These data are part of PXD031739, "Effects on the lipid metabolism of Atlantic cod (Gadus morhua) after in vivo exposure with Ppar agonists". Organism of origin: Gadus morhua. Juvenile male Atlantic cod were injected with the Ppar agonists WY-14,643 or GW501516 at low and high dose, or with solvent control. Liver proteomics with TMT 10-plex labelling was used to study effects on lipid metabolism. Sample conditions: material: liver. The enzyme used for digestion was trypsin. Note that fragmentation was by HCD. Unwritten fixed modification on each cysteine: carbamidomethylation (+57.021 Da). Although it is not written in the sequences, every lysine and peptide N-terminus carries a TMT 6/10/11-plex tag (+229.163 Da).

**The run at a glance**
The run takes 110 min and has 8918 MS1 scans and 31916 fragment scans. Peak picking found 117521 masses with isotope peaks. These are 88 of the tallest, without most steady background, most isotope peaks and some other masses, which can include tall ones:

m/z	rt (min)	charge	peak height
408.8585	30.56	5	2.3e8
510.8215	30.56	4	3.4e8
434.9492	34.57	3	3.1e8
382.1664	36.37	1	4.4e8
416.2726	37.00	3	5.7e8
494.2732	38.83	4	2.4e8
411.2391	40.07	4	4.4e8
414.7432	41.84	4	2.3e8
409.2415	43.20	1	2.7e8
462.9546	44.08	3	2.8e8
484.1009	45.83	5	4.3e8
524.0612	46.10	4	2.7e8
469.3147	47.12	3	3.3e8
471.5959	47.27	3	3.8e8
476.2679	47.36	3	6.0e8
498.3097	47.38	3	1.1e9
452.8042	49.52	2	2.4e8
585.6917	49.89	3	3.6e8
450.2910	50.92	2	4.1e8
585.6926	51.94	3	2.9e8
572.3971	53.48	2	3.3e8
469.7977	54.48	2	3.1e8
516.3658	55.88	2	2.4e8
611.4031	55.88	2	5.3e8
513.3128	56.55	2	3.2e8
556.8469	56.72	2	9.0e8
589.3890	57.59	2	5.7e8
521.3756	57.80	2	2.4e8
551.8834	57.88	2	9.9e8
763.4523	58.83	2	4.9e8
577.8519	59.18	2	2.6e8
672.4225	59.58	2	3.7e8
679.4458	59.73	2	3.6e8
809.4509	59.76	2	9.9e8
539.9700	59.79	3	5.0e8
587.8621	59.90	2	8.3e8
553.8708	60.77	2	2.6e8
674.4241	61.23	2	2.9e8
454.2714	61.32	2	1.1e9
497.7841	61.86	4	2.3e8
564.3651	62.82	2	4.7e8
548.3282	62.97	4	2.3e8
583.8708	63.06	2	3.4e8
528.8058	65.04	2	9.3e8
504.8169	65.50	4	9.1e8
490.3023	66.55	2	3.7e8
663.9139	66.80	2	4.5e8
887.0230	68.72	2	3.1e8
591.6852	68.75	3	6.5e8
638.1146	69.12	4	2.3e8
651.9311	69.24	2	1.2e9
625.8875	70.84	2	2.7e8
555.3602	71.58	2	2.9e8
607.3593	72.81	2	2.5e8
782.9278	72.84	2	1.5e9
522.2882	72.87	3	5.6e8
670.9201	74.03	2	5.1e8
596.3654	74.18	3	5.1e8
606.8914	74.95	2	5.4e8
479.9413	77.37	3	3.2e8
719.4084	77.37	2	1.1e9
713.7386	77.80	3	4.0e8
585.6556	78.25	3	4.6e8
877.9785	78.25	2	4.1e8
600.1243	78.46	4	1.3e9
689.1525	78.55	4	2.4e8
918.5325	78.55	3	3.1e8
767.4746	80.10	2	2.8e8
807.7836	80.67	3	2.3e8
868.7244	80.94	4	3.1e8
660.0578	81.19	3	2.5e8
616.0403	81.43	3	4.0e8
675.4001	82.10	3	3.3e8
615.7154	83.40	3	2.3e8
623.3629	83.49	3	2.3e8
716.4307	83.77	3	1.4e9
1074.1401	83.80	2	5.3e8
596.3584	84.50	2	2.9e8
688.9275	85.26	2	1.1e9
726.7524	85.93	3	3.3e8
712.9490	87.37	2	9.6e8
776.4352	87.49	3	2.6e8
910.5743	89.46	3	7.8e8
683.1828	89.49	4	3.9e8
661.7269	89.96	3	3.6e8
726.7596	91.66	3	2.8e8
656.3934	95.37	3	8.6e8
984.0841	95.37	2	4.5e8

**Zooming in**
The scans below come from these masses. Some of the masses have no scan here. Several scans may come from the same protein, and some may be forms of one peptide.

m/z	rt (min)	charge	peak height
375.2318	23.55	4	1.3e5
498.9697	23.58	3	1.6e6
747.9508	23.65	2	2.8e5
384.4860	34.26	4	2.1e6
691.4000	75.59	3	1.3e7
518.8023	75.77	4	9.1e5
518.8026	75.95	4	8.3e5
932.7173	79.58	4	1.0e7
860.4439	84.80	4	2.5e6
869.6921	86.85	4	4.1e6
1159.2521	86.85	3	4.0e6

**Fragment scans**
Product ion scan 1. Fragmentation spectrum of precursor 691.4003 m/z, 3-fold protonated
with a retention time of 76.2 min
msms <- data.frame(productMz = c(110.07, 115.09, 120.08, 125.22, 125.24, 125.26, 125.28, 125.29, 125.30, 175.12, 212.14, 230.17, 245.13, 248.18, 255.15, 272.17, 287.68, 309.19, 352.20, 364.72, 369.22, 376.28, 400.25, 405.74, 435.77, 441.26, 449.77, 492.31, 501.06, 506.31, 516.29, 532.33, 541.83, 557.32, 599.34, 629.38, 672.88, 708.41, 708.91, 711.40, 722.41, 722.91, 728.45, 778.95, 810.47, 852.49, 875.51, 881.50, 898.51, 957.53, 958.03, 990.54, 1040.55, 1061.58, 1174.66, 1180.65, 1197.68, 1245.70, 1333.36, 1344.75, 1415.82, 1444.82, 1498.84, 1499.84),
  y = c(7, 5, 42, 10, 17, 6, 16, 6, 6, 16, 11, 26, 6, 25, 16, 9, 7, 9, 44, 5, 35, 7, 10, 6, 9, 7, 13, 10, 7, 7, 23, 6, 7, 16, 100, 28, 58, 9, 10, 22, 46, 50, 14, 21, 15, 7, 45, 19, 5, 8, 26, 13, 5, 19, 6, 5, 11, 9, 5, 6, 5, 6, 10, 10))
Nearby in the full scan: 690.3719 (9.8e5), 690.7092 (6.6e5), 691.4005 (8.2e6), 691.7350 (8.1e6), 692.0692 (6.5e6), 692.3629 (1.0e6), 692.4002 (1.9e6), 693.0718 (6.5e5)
Best match: STRPGVAIADFVIFPPR (99%)
Fragment matches:
  175.12 y1
  272.17 y2
  369.22 y3
  516.29 y4
  629.38 y5
  728.45 y6
  875.51 y7
  990.54 y8
  1061.58 y9
  1174.66 y10
  1245.70 y11
  1498.84 y14
  287.68 b3(2+)
  364.72 b5(2+)
  449.77 b7(2+)
  506.31 b8(2+)
  541.83 b9(2+)
  1197.68 b10
  599.34 b10(2+)
  1344.75 b11
  672.88 b11(2+)
  722.41 b12(2+)
  778.95 b13(2+)
  852.49 b14(2+)
  255.15 y2-NH3
  352.20 y3-NH3
  557.32 b3-NH3
  711.40 b5-NH3
  810.47 b6-NH3
  405.74 b6-NH3(2+)
  881.50 b7-NH3
  441.26 b7-NH3(2+)
  1180.65 b10-NH3
  245.13 internal-FP
  120.08 imm F
  230.17 cleaved tag
  722.91 b12(2+) M+1
  1499.84 y14 M+1

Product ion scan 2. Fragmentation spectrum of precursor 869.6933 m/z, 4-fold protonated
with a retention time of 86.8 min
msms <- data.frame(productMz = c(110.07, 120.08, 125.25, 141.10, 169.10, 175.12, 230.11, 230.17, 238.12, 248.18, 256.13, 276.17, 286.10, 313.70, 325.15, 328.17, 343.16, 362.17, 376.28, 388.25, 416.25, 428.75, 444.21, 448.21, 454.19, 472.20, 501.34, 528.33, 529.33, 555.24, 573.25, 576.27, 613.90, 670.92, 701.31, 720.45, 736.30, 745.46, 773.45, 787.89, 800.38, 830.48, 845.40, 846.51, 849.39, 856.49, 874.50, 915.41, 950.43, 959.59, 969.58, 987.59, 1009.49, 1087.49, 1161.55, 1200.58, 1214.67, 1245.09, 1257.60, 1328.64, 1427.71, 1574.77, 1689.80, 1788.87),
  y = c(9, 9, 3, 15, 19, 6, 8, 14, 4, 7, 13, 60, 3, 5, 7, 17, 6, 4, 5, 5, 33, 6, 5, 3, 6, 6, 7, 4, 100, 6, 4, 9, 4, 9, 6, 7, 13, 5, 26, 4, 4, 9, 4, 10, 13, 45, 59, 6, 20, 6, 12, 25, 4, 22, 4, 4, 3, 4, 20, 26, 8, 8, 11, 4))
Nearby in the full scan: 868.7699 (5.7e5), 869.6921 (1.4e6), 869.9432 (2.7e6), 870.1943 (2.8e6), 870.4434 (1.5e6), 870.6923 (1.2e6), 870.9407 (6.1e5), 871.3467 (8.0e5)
Best match: WLPFTIPASSETQVDFVAGLHTLCGAGDTR (99%)
Fragment matches:
  175.12 y1
  276.17 y2
  448.21 y4
  576.27 y6
  736.30 y7
  849.39 y8
  950.43 y9
  1087.49 y10
  1200.58 y11
  1257.60 y12
  1328.64 y13
  1427.71 y14
  1574.77 y15
  787.89 y15(2+)
  1689.80 y16
  845.40 y16(2+)
  1788.87 y17
  1009.49 y19(2+)
  1245.09 y24(2+)
  416.25 b1
  529.33 b2
  773.45 b4
  874.50 b5
  987.59 b6
  856.49 b5-H2O
  969.58 b6-H2O
  388.25 a1
  501.34 a2
  745.46 a4
  846.51 a5
  959.59 a6
  141.10 internal-PA-CO
  169.10 internal-PA
  230.11 internal-TQ
  238.12 internal-PAS-H2O
  256.13 internal-PAS
  343.16 internal-QVD
  362.17 internal-VDF
  444.21 internal-TQVD
  472.20 internal-PASSE
  573.25 internal-PASSET
  110.07 imm H
  120.08 imm F
  230.17 cleaved tag

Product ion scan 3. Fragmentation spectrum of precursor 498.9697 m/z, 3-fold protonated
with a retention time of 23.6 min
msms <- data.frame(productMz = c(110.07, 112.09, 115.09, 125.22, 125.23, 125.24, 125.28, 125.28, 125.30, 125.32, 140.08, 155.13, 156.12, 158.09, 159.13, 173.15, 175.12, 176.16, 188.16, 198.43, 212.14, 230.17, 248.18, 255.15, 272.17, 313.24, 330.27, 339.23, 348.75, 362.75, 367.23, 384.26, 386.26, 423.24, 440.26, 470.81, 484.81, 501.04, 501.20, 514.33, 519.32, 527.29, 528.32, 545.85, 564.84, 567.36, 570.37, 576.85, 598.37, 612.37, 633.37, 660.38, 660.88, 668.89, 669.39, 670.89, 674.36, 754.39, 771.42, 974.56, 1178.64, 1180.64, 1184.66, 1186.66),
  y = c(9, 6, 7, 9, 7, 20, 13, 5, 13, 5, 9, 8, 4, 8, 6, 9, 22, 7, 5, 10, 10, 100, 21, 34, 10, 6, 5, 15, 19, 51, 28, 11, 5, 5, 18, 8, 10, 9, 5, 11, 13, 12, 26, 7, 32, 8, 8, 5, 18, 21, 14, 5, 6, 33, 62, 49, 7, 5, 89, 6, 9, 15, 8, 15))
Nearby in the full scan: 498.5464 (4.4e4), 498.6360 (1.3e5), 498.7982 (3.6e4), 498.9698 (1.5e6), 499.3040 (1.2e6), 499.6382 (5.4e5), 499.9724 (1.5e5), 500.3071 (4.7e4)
Best match: HKPFSPAPR (99%)
Fragment matches:
  175.12 y1
  272.17 y2
  440.26 y4
  527.29 y5
  674.36 y6
  771.42 y7
  564.84 y8(2+)
  367.23 b1
  362.75 b2(2+)
  484.81 b4(2+)
  528.32 b5(2+)
  576.85 b6(2+)
  612.37 b7(2+)
  158.09 y1-NH3
  255.15 y2-NH3
  423.24 y4-NH3
  754.39 y7-NH3
  519.32 b5-H2O(2+)
  339.23 a1
  110.07 imm H
  112.09 imm R-NH3
  230.17 cleaved tag

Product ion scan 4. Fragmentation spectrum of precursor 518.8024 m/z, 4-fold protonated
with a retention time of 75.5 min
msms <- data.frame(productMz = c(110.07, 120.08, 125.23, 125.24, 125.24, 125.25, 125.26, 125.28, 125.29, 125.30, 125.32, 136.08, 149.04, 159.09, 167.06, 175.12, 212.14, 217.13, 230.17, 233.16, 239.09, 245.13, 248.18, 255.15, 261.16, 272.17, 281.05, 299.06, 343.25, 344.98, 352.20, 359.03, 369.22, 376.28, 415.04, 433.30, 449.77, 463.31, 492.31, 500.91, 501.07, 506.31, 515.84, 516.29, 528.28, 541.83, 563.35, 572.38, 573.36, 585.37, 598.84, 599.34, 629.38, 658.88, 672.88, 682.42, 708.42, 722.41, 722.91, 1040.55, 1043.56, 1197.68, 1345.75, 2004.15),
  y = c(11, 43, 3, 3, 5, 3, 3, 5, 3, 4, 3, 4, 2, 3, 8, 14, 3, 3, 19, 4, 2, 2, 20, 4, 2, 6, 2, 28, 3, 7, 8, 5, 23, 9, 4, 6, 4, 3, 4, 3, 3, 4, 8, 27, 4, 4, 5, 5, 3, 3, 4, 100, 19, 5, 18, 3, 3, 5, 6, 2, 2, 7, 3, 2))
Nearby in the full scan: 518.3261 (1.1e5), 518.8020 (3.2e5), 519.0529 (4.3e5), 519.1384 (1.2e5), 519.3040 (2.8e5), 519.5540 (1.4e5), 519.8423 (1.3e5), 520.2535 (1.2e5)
The same neutral mass as scan 1, at another charge. Shared peaks include scan 1's b10(2+), b11(2+), b12(2+), y1, y2, y3, y4 and y5.
Best match: STRPGVAIADFVIFPPR (98%)
Fragment matches:
  175.12 y1
  272.17 y2
  369.22 y3
  516.29 y4
  629.38 y5
  449.77 b7(2+)
  506.31 b8(2+)
  541.83 b9(2+)
  1197.68 b10
  599.34 b10(2+)
  672.88 b11(2+)
  722.41 b12(2+)
  255.15 y2-NH3
  352.20 y3-NH3
  1043.56 y9-H2O
  217.13 internal-FP-CO
  233.16 internal-IF-CO
  245.13 internal-FP
  261.16 internal-IF
  120.08 imm F
  230.17 cleaved tag
  722.91 b12(2+) M+1

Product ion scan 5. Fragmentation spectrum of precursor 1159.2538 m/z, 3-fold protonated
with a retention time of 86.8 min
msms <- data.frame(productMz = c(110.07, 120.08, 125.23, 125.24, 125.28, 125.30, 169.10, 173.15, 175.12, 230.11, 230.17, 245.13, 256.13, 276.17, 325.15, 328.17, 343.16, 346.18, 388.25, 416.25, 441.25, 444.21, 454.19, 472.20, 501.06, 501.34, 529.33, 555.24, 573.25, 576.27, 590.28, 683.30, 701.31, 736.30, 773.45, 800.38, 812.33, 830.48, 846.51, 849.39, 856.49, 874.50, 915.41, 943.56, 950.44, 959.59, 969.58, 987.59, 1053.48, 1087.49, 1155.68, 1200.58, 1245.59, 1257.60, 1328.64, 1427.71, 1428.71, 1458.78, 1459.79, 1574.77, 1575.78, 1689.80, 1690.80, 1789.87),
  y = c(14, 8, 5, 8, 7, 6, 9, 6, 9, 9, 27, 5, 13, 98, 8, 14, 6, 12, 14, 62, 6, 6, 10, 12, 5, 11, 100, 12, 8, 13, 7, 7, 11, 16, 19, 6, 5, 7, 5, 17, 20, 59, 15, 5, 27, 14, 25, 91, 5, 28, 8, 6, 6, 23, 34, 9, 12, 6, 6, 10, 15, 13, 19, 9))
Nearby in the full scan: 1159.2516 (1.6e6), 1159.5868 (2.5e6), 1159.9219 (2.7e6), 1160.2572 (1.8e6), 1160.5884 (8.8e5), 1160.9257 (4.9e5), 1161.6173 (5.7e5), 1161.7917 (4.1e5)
Same neutral mass as scan 2, at another charge and at about the same time. Shared peaks include scan 2's y9, y10, y11, y12, y13, y14, y15 and y16.
Best match: WLPFTIPASSETQVDFVAGLHTLCGAGDTR (99%)
Fragment matches:
  175.12 y1
  276.17 y2
  576.27 y6
  736.30 y7
  849.39 y8
  950.44 y9
  1087.49 y10
  1200.58 y11
  1257.60 y12
  1328.64 y13
  1427.71 y14
  1574.77 y15
  1689.80 y16
  416.25 b1
  529.33 b2
  773.45 b4
  874.50 b5
  987.59 b6
  1155.68 b8
  1458.78 b11
  856.49 b5-H2O
  969.58 b6-H2O
  388.25 a1
  501.34 a2
  846.51 a5
  959.59 a6
  169.10 internal-PA
  230.11 internal-TQ
  245.13 internal-PF
  256.13 internal-PAS
  328.17 internal-PFT-H2O
  343.16 internal-QVD
  346.18 internal-PFT
  444.21 internal-TQVD
  472.20 internal-PASSE
  573.25 internal-PASSET
  110.07 imm H
  120.08 imm F
  230.17 cleaved tag
  1428.71 y14 M+1
  1459.79 b11 M+1
  1575.78 y15 M+1
  1690.80 y16 M+1

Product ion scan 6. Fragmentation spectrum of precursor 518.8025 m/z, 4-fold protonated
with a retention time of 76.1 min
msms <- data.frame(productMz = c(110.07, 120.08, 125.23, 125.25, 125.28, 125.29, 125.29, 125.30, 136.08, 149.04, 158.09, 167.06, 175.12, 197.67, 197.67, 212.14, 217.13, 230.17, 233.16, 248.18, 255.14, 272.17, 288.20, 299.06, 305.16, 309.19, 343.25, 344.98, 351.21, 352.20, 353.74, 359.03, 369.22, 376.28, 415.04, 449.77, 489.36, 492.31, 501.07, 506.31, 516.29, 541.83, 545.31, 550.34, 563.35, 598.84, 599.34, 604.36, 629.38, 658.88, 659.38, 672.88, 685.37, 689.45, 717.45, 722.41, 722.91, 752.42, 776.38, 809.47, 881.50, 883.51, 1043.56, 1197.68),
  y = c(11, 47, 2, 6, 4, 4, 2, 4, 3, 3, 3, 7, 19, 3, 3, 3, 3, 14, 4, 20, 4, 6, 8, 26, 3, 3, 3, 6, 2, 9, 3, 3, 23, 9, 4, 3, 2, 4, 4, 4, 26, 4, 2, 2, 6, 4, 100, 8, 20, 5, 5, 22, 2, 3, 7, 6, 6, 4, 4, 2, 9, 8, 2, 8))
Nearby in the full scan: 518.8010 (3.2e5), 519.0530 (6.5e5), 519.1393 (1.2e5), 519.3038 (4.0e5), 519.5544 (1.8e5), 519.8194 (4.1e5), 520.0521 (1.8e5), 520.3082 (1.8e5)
Same precursor as scan 4. The peaks in common include scan 4's b10(2+), b11(2+), b12(2+), y1, y2, y3, y4 and y5.
Best match: STRPGVAIADFVIFPPR (98%)
Fragment matches:
  175.12 y1
  272.17 y2
  369.22 y3
  516.29 y4
  629.38 y5
  449.77 b7(2+)
  506.31 b8(2+)
  541.83 b9(2+)
  1197.68 b10
  599.34 b10(2+)
  672.88 b11(2+)
  722.41 b12(2+)
  158.09 y1-NH3
  255.14 y2-NH3
  351.21 y3-H2O
  352.20 y3-NH3
  1043.56 y9-H2O
  881.50 b7-NH3
  120.08 imm F
  230.17 cleaved tag
  722.91 b12(2+) M+1

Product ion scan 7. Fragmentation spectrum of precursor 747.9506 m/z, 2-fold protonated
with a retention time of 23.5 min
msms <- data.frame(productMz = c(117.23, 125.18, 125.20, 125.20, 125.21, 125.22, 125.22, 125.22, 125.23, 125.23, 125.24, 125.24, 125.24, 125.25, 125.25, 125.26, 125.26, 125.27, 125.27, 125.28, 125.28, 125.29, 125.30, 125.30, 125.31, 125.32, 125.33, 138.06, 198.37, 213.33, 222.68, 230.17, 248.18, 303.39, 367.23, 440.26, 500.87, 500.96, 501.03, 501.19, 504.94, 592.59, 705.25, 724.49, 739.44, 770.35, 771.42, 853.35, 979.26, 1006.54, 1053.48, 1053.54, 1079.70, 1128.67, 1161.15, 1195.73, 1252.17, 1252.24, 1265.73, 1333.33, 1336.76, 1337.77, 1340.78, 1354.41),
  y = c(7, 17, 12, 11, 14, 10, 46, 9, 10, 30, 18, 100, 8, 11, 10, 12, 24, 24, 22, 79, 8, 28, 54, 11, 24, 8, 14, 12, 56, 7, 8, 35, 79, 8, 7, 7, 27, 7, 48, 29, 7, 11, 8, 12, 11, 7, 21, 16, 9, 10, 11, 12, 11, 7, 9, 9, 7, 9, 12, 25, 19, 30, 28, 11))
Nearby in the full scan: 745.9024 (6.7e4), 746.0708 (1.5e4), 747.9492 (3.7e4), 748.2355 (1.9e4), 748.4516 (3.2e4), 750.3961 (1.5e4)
Same neutral mass as scan 3, at another charge and at about the same time. The peaks in common include scan 3's b1, y4 and y7.
Best match: HKPFSPAPR (90%)
Fragment matches:
  440.26 y4
  771.42 y7
  1128.67 y8
  367.23 b1
  724.49 b2
  739.44 parent-NH3(2+)
  230.17 cleaved tag

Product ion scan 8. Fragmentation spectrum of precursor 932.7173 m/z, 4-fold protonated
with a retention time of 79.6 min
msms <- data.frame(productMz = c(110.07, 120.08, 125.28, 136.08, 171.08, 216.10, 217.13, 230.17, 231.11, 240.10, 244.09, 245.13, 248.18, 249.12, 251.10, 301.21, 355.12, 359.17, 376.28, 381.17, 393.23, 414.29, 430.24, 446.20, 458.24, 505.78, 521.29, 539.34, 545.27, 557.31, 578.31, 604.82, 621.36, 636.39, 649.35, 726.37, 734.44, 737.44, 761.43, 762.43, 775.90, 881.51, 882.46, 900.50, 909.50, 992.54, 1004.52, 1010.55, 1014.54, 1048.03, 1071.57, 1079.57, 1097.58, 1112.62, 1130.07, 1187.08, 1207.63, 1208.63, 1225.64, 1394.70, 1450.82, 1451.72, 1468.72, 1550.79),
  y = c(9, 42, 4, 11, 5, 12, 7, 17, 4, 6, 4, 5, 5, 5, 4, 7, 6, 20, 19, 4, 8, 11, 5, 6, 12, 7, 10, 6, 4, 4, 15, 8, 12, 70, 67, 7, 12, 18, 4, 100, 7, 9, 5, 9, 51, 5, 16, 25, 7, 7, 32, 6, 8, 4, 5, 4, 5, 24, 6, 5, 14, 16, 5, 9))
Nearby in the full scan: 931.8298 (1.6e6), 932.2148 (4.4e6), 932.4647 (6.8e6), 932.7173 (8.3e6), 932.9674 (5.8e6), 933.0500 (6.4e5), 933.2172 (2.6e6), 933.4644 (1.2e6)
Best match: YQGALFTSQQDYSPFNVVGWHGNYTPYK picked at isotope +2 (99%)
Fragment matches:
  376.28 y1
  539.34 y2
  636.39 y3
  737.44 y4
  900.50 y5
  1014.54 y6
  1071.57 y7
  1208.63 y8
  604.82 y8(2+)
  1394.70 y9
  1451.72 y10
  726.37 y10(2+)
  1550.79 y11
  775.90 y11(2+)
  882.46 y13(2+)
  1004.52 y15(2+)
  1048.03 y16(2+)
  1187.08 y18(2+)
  393.23 b1
  521.29 b2
  578.31 b3
  649.35 b4
  762.43 b5
  909.50 b6
  1010.55 b7
  1097.58 b8
  1225.64 b9
  1468.72 b11
  992.54 b7-H2O
  1079.57 b8-H2O
  1207.63 b9-H2O
  621.36 a4
  734.44 a5
  881.51 a6
  216.10 internal-SQ
  217.13 internal-PF-CO
  231.11 internal-FT-H2O
  244.09 internal-QD
  245.13 internal-PF
  249.12 internal-FT
  251.10 internal-YS
  359.17 internal-PFN
  381.17 internal-GWH
  446.20 internal-SPFN
  458.24 internal-PFNV
  557.31 internal-PFNVV
  110.07 imm H
  120.08 imm F
  136.08 imm Y
  230.17 cleaved tag

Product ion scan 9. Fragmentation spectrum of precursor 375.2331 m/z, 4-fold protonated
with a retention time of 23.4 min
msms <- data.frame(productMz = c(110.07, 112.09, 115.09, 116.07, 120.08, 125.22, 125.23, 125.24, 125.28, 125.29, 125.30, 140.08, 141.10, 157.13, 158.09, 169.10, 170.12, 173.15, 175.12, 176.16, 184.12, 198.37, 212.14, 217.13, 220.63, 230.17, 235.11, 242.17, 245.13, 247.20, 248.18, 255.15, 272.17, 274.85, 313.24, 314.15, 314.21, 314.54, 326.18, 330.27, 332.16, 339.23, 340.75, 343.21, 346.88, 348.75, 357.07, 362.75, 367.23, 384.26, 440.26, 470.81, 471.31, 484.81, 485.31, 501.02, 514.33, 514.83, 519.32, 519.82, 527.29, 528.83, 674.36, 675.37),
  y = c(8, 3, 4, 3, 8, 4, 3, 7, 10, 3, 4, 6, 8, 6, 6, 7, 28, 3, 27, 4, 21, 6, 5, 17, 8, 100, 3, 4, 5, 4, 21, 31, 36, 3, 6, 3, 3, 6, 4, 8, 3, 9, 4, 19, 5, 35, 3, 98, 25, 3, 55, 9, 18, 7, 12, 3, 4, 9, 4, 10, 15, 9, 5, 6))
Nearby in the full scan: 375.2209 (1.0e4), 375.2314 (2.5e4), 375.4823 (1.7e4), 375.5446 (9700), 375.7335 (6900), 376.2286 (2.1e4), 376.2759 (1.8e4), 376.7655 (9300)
Best match: HKPFSPAPR picked at isotope +3 (99%)
Fragment matches:
  175.12 y1
  272.17 y2
  343.21 y3
  440.26 y4
  220.63 y4(2+)
  527.29 y5
  674.36 y6
  367.23 b1
  184.12 b1(2+)
  362.75 b2(2+)
  242.17 b2(3+)
  484.81 b4(2+)
  158.09 y1-NH3
  255.15 y2-NH3
  326.18 y3-NH3
  519.32 b5-H2O(2+)
  339.23 a1
  141.10 internal-PA-CO
  169.10 internal-PA
  217.13 internal-PF-CO
  235.11 internal-FS
  245.13 internal-PF
  314.15 internal-PFS-H2O
  332.16 internal-PFS
  110.07 imm H
  112.09 imm R-NH3
  120.08 imm F
  230.17 cleaved tag
  485.31 b4(2+) M+1
  519.82 b5-H2O(2+) M+1
  675.37 y6 M+1

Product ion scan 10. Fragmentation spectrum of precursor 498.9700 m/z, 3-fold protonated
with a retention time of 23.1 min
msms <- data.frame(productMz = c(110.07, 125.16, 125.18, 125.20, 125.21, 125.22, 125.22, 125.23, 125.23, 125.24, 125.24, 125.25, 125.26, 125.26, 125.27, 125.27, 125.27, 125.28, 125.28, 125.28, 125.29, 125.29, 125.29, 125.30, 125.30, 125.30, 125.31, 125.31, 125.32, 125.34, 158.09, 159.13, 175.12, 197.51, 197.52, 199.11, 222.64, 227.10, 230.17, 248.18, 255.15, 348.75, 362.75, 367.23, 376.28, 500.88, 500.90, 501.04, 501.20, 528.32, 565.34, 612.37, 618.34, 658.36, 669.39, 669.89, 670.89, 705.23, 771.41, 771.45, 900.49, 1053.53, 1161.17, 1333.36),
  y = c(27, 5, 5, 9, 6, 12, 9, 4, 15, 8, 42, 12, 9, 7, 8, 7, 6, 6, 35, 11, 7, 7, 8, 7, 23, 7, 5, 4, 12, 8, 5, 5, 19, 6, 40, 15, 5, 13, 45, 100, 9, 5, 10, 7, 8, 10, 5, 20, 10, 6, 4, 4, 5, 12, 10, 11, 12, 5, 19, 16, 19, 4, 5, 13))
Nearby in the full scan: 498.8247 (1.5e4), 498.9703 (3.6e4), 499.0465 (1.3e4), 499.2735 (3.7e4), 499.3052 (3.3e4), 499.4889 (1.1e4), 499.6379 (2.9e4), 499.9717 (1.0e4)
Same precursor as scan 3. Recurring here: that scan's b1, b2(2+), b5(2+), b7(2+), y1 and y7.
Best match: HKPFSPAPR (90%)
Fragment matches:
  175.12 y1
  771.41 y7
  367.23 b1
  362.75 b2(2+)
  528.32 b5(2+)
  612.37 b7(2+)
  158.09 y1-NH3
  255.15 y2-NH3
  110.07 imm H
  230.17 cleaved tag

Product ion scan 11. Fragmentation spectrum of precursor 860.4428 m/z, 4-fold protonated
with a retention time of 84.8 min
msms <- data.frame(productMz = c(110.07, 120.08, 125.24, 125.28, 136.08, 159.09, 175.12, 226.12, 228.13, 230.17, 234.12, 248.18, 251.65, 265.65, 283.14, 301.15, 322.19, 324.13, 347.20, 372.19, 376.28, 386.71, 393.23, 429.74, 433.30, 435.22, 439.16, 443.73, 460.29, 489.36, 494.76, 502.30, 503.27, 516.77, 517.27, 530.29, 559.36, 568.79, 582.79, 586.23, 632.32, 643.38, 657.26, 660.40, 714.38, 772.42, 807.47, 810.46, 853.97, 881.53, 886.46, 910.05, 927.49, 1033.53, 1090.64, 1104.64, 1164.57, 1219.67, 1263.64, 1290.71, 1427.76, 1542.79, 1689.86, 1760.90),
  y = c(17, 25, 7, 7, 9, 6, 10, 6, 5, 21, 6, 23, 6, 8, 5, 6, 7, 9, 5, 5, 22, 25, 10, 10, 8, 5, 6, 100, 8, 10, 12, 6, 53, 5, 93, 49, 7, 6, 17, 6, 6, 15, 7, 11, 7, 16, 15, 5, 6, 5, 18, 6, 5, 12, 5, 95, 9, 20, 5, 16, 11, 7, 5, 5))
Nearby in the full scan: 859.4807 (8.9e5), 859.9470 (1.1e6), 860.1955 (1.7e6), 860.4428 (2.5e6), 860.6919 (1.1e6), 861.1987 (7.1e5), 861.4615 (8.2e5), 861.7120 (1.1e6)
Best match: YHLENFMVIN[+0.9840]SVAFDHADPSIFTVLTAR picked at isotope +1 (45%) or YHLENFMVINSVAFDHADPSIFTVLTAR picked at isotope +2 (40%)
Fragment matches, taking the likeliest candidate:
  175.12 y1
  347.20 y3
  460.29 y4
  559.36 y5
  660.40 y6
  807.47 y7
  1104.64 y10
  1219.67 y11
  1290.71 y12
  1427.76 y13
  714.38 y13(2+)
  1542.79 y14
  1689.86 y15
  1760.90 y16
  393.23 b1
  530.29 b2
  265.65 b2(2+)
  643.38 b3
  322.19 b3(2+)
  772.42 b4
  386.71 b4(2+)
  886.46 b5
  443.73 b5(2+)
  1033.53 b6
  517.27 b6(2+)
  1164.57 b7
  582.79 b7(2+)
  1263.64 b8
  632.32 b8(2+)
  435.22 b5-NH3(2+)
  502.30 a2
  324.13 internal-DHA
  439.16 internal-DHAD
  110.07 imm H
  120.08 imm F
  136.08 imm Y
  230.17 cleaved tag

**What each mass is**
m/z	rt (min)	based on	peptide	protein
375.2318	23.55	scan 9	HKPFSPAPR picked at isotope +3	hgd
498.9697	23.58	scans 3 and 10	HKPFSPAPR	hgd
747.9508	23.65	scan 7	HKPFSPAPR	hgd
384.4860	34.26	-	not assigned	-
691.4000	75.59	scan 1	STRPGVAIADFVIFPPR	hgd
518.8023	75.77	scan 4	STRPGVAIADFVIFPPR	hgd
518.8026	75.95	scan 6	STRPGVAIADFVIFPPR	hgd
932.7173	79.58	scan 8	YQGALFTSQQDYSPFNVVGWHGNYTPYK picked at isotope +2	hgd
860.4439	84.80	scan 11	YHLENFMVIN[+0.9840]SVAFDHADPSIFTVLTAR picked at isotope +1 (uncertain)	hgd
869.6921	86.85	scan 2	WLPFTIPASSETQVDFVAGLHTLCGAGDTR	hgd
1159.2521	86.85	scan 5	WLPFTIPASSETQVDFVAGLHTLCGAGDTR	hgd

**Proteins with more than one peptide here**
- Scans 1, 2, 3, 4, 5, 6, 7, 8, 9, 10 and 11: 5 peptides of Homogentisate 1,2-dioxygenase (hgd, A0A8C5CBV2). These scans cover residues 105-113, 132-161 and 284-356 of its 478 residues.